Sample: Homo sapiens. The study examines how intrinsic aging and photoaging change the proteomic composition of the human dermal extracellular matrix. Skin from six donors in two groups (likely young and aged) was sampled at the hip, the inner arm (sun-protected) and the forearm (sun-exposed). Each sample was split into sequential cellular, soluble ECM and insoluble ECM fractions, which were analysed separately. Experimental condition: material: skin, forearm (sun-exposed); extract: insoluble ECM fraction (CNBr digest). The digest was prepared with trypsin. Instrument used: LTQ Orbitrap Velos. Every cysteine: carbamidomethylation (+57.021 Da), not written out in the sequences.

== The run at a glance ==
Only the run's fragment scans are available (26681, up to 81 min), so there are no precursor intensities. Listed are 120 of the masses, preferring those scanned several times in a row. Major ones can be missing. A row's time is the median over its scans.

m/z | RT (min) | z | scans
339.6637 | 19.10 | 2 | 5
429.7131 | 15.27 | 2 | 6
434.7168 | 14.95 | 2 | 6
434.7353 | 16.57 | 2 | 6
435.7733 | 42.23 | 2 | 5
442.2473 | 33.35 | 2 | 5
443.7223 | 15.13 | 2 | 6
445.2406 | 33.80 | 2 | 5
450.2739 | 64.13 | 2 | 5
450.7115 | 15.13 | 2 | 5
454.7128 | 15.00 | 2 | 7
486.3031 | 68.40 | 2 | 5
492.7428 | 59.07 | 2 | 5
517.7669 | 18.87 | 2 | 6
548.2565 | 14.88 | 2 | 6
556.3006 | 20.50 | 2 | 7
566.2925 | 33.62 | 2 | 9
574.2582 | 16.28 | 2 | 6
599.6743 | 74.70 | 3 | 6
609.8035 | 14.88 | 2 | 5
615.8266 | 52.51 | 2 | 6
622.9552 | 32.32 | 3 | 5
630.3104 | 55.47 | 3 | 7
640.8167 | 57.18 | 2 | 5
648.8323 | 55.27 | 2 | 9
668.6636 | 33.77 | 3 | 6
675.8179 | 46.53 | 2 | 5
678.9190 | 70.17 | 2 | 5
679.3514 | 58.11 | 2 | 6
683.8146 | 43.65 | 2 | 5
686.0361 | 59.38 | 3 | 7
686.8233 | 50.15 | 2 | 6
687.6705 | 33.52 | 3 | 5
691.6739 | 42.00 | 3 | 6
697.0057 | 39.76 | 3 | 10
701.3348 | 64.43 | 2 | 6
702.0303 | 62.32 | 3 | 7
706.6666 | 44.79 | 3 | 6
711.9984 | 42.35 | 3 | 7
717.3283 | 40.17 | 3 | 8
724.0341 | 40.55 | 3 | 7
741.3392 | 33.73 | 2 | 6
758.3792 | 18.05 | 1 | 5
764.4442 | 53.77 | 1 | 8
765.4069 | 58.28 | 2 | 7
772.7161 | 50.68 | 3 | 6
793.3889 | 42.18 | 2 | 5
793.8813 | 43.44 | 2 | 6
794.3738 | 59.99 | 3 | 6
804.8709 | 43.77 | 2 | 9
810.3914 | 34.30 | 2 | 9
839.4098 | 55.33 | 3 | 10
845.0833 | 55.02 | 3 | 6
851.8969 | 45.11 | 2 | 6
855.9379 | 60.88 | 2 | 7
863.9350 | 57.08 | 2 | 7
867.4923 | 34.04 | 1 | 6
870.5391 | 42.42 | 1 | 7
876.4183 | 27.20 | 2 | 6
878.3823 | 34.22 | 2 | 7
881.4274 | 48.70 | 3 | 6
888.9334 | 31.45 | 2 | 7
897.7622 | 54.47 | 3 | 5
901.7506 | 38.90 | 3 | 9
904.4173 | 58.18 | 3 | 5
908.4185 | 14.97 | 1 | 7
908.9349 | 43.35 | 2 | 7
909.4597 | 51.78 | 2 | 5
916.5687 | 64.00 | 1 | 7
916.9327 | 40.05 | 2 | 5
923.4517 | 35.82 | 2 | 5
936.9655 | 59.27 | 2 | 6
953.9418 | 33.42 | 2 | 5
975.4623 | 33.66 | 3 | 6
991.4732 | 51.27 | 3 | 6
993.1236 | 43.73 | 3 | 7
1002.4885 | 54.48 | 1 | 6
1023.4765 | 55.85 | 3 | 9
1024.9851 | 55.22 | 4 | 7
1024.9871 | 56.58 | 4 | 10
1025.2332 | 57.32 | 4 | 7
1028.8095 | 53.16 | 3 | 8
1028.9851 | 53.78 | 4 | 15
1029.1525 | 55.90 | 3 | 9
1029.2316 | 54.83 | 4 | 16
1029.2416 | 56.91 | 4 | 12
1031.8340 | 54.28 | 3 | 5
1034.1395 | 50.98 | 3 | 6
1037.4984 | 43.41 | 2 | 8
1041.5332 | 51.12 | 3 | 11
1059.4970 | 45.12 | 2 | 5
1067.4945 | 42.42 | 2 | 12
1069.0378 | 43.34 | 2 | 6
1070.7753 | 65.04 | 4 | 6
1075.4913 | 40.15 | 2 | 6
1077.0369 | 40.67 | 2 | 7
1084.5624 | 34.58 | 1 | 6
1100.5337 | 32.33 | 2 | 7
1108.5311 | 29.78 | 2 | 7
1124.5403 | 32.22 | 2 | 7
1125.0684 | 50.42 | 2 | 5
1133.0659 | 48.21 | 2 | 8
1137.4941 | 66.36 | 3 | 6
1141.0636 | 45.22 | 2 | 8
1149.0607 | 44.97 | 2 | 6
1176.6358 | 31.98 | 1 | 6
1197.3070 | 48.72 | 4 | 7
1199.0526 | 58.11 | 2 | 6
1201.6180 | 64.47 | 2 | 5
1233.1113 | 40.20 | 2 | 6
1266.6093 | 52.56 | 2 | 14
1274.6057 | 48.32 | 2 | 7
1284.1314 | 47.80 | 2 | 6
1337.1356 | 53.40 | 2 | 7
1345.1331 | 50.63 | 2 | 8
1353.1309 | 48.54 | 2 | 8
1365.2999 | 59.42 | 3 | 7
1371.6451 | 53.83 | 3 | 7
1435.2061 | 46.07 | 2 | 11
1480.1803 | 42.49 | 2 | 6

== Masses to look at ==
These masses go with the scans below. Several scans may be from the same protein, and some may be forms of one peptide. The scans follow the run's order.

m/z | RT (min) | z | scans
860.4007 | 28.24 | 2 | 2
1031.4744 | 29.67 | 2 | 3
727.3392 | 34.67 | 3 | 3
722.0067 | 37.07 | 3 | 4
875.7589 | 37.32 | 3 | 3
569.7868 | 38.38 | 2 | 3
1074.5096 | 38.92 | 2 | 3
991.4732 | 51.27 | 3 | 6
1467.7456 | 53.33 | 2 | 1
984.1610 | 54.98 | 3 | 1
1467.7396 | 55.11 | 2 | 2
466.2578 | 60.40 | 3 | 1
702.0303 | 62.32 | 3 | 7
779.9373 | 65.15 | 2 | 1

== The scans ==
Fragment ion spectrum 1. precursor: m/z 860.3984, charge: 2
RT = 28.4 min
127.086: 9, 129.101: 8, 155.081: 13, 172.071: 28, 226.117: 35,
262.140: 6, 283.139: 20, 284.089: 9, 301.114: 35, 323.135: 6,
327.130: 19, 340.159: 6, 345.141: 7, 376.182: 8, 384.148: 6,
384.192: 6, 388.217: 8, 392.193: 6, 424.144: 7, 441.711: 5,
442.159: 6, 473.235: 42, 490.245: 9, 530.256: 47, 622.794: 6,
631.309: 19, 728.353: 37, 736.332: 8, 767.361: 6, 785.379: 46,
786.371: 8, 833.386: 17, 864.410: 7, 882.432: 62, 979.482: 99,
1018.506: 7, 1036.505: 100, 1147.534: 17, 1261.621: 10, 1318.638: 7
Peak annotations: 262.140: y2, 376.182: y4, 473.235: y5, 530.256: y6, 631.309: y7, 728.353: y8, 785.379: y9, 882.432: y10, 979.482: y11, 490.245: y11++, 1036.505: y12, 1261.621: y14, 1318.638: y15, 172.071: b2, 301.114: b3, 129.101: y1-H2O, 767.361: y9-H2O, 384.192: y9-H2O++, 1147.534: y13-NH3, 622.794: y14-NH3++, 284.089: b3-NH3, 384.148: b4-H2O, 442.159: b5-NH3, 127.086: int(GP-CO), 155.081: int(GP), 226.117: int(PQ), 283.139: int(GPQ), 327.130: int(PGGD), 340.159: int(GPQG), 345.141: int(GETG)
Best hit: NGETGPQGPPGPTGPGGDK (confident, 99%)
Source protein: Collagen alpha-1(III) chain (COL3A1, P02461)

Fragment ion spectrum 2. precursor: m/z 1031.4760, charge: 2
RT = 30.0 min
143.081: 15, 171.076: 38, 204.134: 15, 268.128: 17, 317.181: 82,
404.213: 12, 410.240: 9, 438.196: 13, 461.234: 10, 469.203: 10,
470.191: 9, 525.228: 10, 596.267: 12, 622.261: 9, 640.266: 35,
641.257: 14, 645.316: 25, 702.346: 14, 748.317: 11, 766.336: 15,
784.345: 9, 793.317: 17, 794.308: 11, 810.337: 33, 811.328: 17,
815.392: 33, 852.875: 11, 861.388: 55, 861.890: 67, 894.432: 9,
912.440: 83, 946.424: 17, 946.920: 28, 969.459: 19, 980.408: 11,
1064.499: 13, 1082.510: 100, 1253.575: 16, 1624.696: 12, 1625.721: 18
Peak annotations: 204.134: y2, 317.181: y3, 404.213: y4, 461.234: y5, 645.316: y7, 702.346: y8, 815.392: y9, 912.440: y10, 969.459: y11, 1082.510: y12, 1253.575: y14, 861.388: y19++, 946.424: y21++, 894.432: y10-H2O, 1064.499: y12-H2O, 852.875: y19-NH3++, 143.081: int(P(+15.99)G-CO), 171.076: int(P(+15.99)G), 268.128: int(P(+15.99)GP), 438.196: int(P(+15.99)GPP(+15.99)G), 469.203: int(PP(+15.99)GSN), 525.228: int(P(+15.99)GPP(+15.99)GS), 861.890: y19++ isotope, 946.920: y21++ isotope
Best hit: GLP(+15.99)GPP(+15.99)GSNGNP(+15.99)GPP(+15.99)GPSGSP(+15.99)GK (leaning, 75%)
Source protein: Collagen alpha-1(III) chain (COL3A1, P02461), if the peptide is right

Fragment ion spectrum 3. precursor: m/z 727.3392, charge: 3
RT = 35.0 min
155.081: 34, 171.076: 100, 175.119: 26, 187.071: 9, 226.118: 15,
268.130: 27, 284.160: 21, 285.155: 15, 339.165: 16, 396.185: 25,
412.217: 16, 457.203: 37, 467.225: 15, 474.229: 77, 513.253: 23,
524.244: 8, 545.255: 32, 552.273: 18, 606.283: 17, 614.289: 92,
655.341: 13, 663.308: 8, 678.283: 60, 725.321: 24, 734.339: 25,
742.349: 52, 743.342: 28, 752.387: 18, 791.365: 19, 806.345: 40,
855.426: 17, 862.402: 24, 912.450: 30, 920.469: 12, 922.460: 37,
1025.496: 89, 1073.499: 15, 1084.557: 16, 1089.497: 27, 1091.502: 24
Peak annotations: 175.119: y1, 474.229: y4, 678.283: y6, 806.345: y7, 1089.497: y10, 545.255: y10++, 467.225: b6, 524.244: b7, 734.339: b9, 791.365: b10, 862.402: b11, 1091.502: b14, 457.203: y4-NH3, 614.289: y6-CH4SO, 742.349: y7-CH4SO, 855.426: y8-CH4SO, 912.450: y9-CH4SO, 1025.496: y10-CH4SO, 513.253: y10-CH4SO++, 1073.499: b14-H2O, 226.118: int(AGP), 268.130: int(GPP(+15.99)), 284.160: int(P(+15.99)GL), 339.165: int(AGPP(+15.99)), 412.217: int(P(+15.99)GLQ)
Best hit: GAAGPP(+15.99)GPP(+15.99)GAAGTP(+15.99)GLQGM(+15.99)P(+15.99)GER (doubtful, 35%)
Source protein: Collagen alpha-1(III) chain (COL3A1, P02461), if the peptide is right

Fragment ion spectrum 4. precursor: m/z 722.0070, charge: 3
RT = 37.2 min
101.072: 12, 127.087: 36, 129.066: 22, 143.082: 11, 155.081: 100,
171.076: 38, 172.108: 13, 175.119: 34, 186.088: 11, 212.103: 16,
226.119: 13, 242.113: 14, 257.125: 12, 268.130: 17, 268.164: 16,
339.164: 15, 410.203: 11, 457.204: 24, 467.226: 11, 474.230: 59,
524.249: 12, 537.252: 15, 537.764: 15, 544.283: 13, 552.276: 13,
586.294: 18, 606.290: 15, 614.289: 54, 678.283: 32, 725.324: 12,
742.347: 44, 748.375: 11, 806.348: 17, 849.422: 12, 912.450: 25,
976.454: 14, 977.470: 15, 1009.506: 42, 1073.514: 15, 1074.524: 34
Peak annotations: 175.119: y1, 474.230: y4, 678.283: y6, 806.348: y7, 976.454: y9, 1073.514: y10, 537.252: y10++, 129.066: b2, 257.125: b4, 467.226: b6, 524.249: b7, 457.204: y4-NH3, 614.289: y6-CH4SO, 742.347: y7-CH4SO, 912.450: y9-CH4SO, 1009.506: y10-CH4SO, 101.072: a2, 172.108: a3, 226.119: int(AGP), 242.113: int(P(+15.99)GA), 268.130: int(GPP(+15.99)), 268.164: int(PGL), 339.164: int(AGPP(+15.99)), 410.203: int(PP(+15.99)GAA)
Best hit: GAAGPP(+15.99)GPP(+15.99)GAAGTPGLQGM(+15.99)P(+15.99)GER (doubtful, 35%)
Source protein: Collagen alpha-1(III) chain (COL3A1, P02461), if the peptide is right

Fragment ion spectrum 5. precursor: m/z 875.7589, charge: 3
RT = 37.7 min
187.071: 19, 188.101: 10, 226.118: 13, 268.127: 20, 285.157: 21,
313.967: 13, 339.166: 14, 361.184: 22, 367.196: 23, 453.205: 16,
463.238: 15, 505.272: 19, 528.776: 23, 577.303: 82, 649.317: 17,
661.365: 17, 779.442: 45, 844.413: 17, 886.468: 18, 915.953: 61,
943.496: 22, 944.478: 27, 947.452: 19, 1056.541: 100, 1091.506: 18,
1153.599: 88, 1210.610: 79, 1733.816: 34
Peak annotations: no assignments
Best hit: not identified

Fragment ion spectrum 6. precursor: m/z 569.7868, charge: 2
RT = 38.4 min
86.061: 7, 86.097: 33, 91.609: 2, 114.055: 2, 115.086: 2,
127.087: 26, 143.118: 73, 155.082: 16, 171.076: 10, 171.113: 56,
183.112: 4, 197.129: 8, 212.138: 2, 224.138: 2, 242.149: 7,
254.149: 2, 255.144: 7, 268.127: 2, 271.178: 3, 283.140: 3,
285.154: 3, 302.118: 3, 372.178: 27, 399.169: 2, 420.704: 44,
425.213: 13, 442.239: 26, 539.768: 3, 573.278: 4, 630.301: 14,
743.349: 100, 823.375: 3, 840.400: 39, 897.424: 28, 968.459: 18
Peak annotations: 442.239: y4, 573.278: y5, 630.301: y6, 743.349: y7, 372.178: y7++, 840.400: y8, 420.704: y8++, 897.424: y9, 968.459: y10, 171.113: b2, 242.149: b3, 255.144: y2-NH3, 425.213: y4-NH3, 823.375: y8-NH3, 224.138: b3-H2O, 143.118: a2, 127.087: int(GP-CO), 155.082: int(GP), 171.076: int(P(+15.99)G), 268.127: int(GPP(+15.99)), 302.118: int(P(+15.99)GM), 399.169: int(PP(+15.99)GM), 86.097: immonium L/I
Best hit: GLAGPP(+15.99)GMP(+15.99)GPR (leaning, 70%)
Source protein: Collagen alpha-1(III) chain (COL3A1, P02461), if the peptide is right

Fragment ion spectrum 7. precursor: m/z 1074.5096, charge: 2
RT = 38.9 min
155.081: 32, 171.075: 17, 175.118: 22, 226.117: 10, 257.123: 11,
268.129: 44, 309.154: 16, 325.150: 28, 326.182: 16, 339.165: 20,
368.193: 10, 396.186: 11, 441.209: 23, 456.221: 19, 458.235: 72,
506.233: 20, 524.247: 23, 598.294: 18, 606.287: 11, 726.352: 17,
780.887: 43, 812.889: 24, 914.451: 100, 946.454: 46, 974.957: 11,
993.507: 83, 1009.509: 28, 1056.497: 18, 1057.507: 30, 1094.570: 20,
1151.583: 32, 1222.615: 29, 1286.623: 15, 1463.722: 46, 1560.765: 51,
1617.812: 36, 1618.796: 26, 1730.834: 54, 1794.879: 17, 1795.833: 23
Peak annotations: 175.118: y1, 458.235: y4, 1057.507: y10, 1286.623: y13, 812.889: y17++, 1794.879: y19, 946.454: y20++, 974.957: y21++, 257.123: b4, 524.247: b7, 441.209: y4-NH3, 506.233: b7-H2O, 226.117: int(AGP), 268.129: int(GPP(+15.99)), 325.150: int(GPP(+15.99)G), 339.165: int(AGPP(+15.99))
Best hit: GAAGPP(+15.99)GPP(+15.99)GAAGTP(+15.99)GLQGMPGER (doubtful, 30%)
Source protein: Collagen alpha-1(III) chain (COL3A1, P02461), if the peptide is right

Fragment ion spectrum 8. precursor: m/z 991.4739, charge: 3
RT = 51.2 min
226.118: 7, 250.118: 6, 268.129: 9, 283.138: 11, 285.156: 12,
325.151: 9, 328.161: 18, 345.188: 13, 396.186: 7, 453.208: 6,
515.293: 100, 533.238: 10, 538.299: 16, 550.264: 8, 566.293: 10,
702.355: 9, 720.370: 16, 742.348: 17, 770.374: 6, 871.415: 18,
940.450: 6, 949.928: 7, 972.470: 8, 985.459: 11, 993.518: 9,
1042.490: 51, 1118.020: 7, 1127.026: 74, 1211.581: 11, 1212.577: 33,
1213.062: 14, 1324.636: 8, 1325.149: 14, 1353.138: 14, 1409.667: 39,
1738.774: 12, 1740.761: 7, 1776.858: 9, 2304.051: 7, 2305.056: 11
Peak annotations: 345.188: y3, 515.293: y5, 871.415: y9, 985.459: y10, 1042.490: y11, 742.348: y15++, 1740.761: y18, 949.928: y20++, 1127.026: y24++, 1324.636: y28++, 1353.138: y29++, 1409.667: y30++, 972.470: y31+++, 268.129: b3, 325.151: b4, 550.264: b6, 720.370: b8, 328.161: y3-NH3, 1118.020: y24-H2O++, 250.118: b3-H2O, 533.238: b6-NH3, 702.355: b8-H2O, 226.118: int(PQ), 283.138: int(GPQ), 396.186: int(P(+15.99)GPQ), 453.208: int(P(+15.99)GPQG), 566.293: int(P(+15.99)GPQGL), 1325.149: y28++ isotope
Best hit: GPP(+15.99)GPQGLP(+15.99)GLAGTAGEP(+15.99)GRDGNPGSDGLP(+15.99)GR (tentative, 40%)
Source protein: Collagen alpha-1(III) chain (COL3A1, P02461), if the peptide is right

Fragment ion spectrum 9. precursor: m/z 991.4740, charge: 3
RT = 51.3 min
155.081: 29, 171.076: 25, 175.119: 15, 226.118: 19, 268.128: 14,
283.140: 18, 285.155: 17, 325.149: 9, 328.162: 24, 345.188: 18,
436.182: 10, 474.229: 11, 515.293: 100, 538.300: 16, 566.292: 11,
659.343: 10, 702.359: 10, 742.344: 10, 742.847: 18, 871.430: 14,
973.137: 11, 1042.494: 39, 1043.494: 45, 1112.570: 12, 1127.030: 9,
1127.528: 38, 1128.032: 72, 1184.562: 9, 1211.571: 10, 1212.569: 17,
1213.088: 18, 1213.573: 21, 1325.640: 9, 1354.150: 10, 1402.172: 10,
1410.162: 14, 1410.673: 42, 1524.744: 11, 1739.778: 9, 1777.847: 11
Peak annotations: 175.119: y1, 345.188: y3, 515.293: y5, 871.430: y9, 1042.494: y11, 742.344: y15++, 1127.030: y24++, 155.081: b2, 268.128: b3, 325.149: b4, 328.162: y3-NH3, 702.359: b8-H2O, 283.140: int(GPQ), 566.292: int(P(+15.99)GPQGL), 742.847: y15++ isotope, 1043.494: y11 isotope
Best hit: GPP(+15.99)GPQGLP(+15.99)GLAGTAGEP(+15.99)GRDGNPGSDGLP(+15.99)GR (doubtful, 35%)
Source protein: Collagen alpha-1(III) chain (COL3A1, P02461), if the peptide is right

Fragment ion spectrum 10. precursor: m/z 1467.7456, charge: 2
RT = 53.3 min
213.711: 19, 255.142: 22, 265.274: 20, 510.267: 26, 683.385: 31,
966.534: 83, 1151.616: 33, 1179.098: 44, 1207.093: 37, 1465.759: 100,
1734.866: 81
Peak annotations: 683.385: y7, 966.534: y10, 1151.616: y13, 1465.759: y16, 1734.866: y19, 255.142: y2-NH3
Best hit: GPTGPIGPP(+15.99)GPAGQPGDKGEGGAP(+15.99)GLP(+15.99)GIAGPR (doubtful, 30%)
Source protein: Collagen alpha-1(III) chain (COL3A1, P02461), if the peptide is right

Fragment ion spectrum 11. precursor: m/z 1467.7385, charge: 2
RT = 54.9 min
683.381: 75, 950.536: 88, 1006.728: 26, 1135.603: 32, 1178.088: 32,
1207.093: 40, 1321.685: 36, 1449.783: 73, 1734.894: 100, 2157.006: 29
Peak annotations: 683.381: y7, 950.536: y10, 1135.603: y13, 1321.685: y15, 1449.783: y16, 1734.894: y19, 1178.088: y26++
Best hit: GPTGPIGPP(+15.99)GPAGQP(+15.99)GDKGEGGAPGLP(+15.99)GIAGPR (doubtful, 30%)
Source protein: Collagen alpha-1(III) chain (COL3A1, P02461), if the peptide is right

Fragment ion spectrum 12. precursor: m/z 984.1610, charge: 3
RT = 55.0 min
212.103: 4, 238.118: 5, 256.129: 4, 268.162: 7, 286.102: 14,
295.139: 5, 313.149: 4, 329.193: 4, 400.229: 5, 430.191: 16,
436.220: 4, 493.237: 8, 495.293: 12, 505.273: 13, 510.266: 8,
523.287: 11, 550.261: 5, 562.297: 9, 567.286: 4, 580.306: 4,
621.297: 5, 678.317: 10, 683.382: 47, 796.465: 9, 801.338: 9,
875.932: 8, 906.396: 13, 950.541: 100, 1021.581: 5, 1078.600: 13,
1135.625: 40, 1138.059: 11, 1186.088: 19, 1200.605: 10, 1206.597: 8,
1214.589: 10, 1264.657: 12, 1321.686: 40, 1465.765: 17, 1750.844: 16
Peak annotations: 329.193: y3, 400.229: y4, 683.382: y7, 796.465: y8, 950.541: y10, 1021.581: y11, 1078.600: y12, 1135.625: y13, 1264.657: y14, 1321.686: y15, 1186.088: y26++, 1214.589: y27++, 256.129: b3, 313.149: b4, 523.287: b6, 580.306: b7, 238.118: b3-H2O, 295.139: b4-H2O, 505.273: b6-H2O, 562.297: b7-H2O, 495.293: a6, 286.102: int(P(+15.99)GD), 430.191: int(DKGE)
Best hit: GPTGPIGPP(+15.99)GP(+15.99)AGQP(+15.99)GDKGEGGAPGLP(+15.99)GIAGPR (doubtful, 20%); or GPTGPIGP(+15.99)P(+15.99)GPAGQP(+15.99)GDKGEGGAPGLP(+15.99)GIAGPR (doubtful, 20%)
The doubt is over which residue is modified.
Source protein: Collagen alpha-1(III) chain (COL3A1, P02461), if the peptide is right

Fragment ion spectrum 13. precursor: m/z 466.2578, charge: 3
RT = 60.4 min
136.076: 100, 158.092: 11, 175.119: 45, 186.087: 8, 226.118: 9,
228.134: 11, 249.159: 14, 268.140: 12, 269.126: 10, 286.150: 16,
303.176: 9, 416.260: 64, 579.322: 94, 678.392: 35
Peak annotations: 175.119: y1, 303.176: y2, 416.260: y3, 579.322: y4, 678.392: y5, 228.134: b2, 158.092: y1-NH3, 286.150: y2-NH3, 186.087: int(NA), 136.076: immonium Y
Best hit: LNAYTGVVYLQR (confident, 99%)
Source protein: Fibulin-2 (FBLN2, P98095)

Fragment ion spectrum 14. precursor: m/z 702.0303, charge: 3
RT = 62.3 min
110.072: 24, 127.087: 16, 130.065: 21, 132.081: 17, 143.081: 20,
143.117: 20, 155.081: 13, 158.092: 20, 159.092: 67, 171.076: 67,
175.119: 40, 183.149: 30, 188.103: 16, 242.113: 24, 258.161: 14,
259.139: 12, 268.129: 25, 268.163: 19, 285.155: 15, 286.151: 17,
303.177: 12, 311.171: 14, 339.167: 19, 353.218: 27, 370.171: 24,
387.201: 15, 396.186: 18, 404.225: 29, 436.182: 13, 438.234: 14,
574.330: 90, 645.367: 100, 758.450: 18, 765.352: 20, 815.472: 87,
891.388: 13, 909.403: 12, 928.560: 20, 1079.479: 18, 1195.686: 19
Peak annotations: 175.119: y1, 303.177: y3, 404.225: y4, 574.330: y6, 645.367: y7, 758.450: y8, 815.472: y9, 928.560: y10, 1195.686: y13, 242.113: b3, 370.171: b5, 909.403: b11, 1079.479: b13, 158.092: y1-NH3, 286.151: y3-NH3, 387.201: y4-NH3, 891.388: b11-H2O, 127.087: int(PG-CO), 143.081: int(GP(+15.99)-CO), 155.081: int(PG), 171.076: int(GP(+15.99)), 268.129: int(P(+15.99)GP), 268.163: int(GPL), 339.167: int(AP(+15.99)GP), 438.234: int(P(+15.99)GPLG)
Best hit: GSPGAQGP(+15.99)P(+15.99)GAP(+15.99)GPLGIAGITGAR (doubtful, 20%); or GSP(+15.99)GAQGPP(+15.99)GAP(+15.99)GPLGIAGITGAR (doubtful, 15%)
The doubt is over which residue is modified.
Source protein: Collagen alpha-1(III) chain (COL3A1, P02461), if the peptide is right

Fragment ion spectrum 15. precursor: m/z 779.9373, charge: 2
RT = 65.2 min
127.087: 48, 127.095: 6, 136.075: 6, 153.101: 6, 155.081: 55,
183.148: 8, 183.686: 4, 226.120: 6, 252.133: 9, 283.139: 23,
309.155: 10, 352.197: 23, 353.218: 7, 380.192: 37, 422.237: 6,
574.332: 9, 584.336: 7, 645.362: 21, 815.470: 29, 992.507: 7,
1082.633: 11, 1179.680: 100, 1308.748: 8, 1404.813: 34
Peak annotations: 574.332: y6, 645.362: y7, 815.470: y9, 1082.633: y12, 1179.680: y13, 155.081: b2, 252.133: b3, 309.155: b4, 380.192: b5, 127.087: a2, 352.197: a5, 226.120: int(PGA), 283.139: int(GAPG), 422.237: int(PGPLG)
Best hit: GPPGAPGPLGIAGITGAR (fairly confident, 90%)
Source protein: Collagen alpha-1(III) chain (COL3A1, P02461)

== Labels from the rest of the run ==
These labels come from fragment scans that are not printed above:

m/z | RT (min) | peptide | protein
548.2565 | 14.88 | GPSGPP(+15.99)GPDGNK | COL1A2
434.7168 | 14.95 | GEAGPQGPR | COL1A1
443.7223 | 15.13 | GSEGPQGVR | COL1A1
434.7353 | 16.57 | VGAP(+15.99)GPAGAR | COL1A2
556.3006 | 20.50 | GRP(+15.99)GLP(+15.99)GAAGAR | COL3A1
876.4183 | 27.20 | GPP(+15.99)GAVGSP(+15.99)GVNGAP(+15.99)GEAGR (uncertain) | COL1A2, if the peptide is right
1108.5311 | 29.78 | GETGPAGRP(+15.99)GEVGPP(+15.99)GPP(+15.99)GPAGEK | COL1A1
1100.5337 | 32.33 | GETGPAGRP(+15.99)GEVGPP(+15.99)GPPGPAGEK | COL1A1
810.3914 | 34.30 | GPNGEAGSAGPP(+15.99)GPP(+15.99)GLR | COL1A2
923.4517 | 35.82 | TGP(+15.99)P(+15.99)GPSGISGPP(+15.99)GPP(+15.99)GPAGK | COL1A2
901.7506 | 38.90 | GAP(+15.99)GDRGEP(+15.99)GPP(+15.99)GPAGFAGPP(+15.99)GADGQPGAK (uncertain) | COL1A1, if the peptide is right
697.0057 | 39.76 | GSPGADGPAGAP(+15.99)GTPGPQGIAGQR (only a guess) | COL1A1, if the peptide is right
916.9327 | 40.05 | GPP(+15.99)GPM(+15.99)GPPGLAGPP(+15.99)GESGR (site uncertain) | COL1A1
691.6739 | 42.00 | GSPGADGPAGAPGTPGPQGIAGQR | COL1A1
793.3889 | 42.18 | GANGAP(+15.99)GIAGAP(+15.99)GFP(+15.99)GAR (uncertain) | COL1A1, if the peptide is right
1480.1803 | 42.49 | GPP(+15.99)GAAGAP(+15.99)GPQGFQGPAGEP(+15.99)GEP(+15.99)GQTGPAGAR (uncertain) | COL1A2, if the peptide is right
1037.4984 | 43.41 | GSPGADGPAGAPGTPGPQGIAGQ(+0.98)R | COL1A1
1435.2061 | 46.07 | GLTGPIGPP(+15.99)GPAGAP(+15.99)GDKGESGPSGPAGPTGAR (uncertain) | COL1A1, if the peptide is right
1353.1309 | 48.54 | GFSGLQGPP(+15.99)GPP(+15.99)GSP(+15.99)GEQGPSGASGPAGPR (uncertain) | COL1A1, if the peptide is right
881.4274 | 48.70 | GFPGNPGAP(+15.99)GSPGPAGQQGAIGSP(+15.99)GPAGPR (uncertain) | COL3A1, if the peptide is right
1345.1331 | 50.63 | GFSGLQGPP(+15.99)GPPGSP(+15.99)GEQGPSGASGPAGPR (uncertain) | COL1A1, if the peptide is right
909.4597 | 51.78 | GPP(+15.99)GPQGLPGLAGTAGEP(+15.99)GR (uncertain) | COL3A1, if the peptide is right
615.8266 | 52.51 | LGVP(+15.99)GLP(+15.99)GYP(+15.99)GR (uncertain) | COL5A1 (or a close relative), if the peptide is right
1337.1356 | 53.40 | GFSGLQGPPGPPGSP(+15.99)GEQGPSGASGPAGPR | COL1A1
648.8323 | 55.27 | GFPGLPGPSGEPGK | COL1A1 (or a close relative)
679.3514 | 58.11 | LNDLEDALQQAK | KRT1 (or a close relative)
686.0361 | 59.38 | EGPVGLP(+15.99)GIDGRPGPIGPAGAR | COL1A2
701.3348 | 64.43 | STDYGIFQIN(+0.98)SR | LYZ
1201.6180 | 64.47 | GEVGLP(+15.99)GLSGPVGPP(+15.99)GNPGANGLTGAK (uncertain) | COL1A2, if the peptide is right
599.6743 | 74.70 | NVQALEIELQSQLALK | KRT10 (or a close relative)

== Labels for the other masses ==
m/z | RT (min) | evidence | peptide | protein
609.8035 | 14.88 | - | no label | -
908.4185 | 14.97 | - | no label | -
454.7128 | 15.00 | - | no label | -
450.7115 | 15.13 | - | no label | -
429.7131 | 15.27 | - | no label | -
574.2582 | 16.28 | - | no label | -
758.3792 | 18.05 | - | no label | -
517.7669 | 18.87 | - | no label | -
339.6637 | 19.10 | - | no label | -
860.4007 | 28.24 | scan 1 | NGETGPQGPPGPTGPGGDK | COL3A1
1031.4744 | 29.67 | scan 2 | GLP(+15.99)GPP(+15.99)GSNGNP(+15.99)GPP(+15.99)GPSGSP(+15.99)GK (uncertain) | COL3A1, if the peptide is right
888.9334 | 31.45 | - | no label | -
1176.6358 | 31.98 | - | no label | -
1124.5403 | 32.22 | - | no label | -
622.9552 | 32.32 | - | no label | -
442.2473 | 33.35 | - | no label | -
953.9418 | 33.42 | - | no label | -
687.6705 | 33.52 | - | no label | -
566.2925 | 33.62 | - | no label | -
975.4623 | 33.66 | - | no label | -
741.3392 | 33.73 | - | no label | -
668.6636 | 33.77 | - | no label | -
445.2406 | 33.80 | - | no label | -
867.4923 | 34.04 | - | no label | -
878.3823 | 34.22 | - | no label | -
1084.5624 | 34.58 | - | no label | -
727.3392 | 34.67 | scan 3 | GAAGPP(+15.99)GPP(+15.99)GAAGTP(+15.99)GLQGM(+15.99)P(+15.99)GER (only a guess) | COL3A1, if the peptide is right
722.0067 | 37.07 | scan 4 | GAAGPP(+15.99)GPP(+15.99)GAAGTPGLQGM(+15.99)P(+15.99)GER (only a guess) | COL3A1, if the peptide is right
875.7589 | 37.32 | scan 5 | no label | -
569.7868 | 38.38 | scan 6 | GLAGPP(+15.99)GMP(+15.99)GPR (uncertain) | COL3A1, if the peptide is right
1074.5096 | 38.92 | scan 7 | GAAGPP(+15.99)GPP(+15.99)GAAGTP(+15.99)GLQGMPGER (only a guess) | COL3A1, if the peptide is right
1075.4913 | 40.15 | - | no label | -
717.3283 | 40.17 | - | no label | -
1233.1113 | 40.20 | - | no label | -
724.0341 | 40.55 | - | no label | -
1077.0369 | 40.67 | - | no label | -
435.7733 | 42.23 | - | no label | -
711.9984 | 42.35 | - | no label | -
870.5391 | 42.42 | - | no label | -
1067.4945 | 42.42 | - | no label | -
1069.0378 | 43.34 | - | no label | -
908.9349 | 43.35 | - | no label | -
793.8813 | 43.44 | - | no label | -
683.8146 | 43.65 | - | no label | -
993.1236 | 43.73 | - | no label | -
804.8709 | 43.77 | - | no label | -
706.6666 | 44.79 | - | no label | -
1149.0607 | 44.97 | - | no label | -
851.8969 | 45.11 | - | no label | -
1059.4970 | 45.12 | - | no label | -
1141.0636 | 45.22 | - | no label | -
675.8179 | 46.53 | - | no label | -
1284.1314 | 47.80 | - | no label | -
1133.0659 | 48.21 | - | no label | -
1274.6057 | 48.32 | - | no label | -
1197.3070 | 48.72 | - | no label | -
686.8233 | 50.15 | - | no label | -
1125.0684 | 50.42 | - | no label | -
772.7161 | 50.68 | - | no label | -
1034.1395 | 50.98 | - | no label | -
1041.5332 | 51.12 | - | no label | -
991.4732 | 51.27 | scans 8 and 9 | GPP(+15.99)GPQGLP(+15.99)GLAGTAGEP(+15.99)GRDGNPGSDGLP(+15.99)GR (only a guess) | COL3A1, if the peptide is right
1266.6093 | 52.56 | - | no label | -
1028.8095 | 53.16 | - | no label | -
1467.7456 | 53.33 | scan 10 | GPTGPIGPP(+15.99)GPAGQPGDKGEGGAP(+15.99)GLP(+15.99)GIAGPR (only a guess) | COL3A1, if the peptide is right
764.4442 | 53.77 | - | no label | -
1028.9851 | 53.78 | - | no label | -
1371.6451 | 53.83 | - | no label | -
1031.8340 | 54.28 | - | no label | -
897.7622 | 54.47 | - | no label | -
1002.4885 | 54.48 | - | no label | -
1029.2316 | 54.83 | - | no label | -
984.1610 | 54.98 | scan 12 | GPTGPIGPP(+15.99)GP(+15.99)AGQP(+15.99)GDKGEGGAPGLP(+15.99)GIAGPR (only a guess) | COL3A1, if the peptide is right
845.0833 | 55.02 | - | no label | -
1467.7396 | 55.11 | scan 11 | GPTGPIGPP(+15.99)GPAGQP(+15.99)GDKGEGGAPGLP(+15.99)GIAGPR (only a guess) | COL3A1, if the peptide is right
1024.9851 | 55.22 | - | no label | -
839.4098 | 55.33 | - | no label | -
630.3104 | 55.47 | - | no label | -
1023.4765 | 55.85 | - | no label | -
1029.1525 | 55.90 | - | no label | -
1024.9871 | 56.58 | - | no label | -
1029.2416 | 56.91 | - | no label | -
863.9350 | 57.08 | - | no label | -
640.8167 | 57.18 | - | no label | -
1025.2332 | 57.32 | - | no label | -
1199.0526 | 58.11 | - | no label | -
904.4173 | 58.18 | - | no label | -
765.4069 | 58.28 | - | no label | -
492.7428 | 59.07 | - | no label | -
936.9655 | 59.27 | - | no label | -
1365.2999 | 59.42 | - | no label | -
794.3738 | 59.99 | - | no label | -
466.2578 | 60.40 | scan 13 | LNAYTGVVYLQR | FBLN2
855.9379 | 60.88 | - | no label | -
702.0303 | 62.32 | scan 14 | GSPGAQGP(+15.99)P(+15.99)GAP(+15.99)GPLGIAGITGAR (only a guess) | COL3A1, if the peptide is right
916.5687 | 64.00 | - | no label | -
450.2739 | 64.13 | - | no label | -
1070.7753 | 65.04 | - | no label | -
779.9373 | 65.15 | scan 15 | GPPGAPGPLGIAGITGAR | COL3A1
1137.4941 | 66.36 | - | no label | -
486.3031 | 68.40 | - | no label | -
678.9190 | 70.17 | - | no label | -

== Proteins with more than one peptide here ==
- Scans 1 and 15: 2 peptides of Collagen alpha-1(III) chain (COL3A1, P02461). These scans cover residues 611-629 and 939-956 of its 1466 residues. Scans 2, 3, 4, 6, 7, 8, 9, 10, 11, 12 and 14 may belong here too.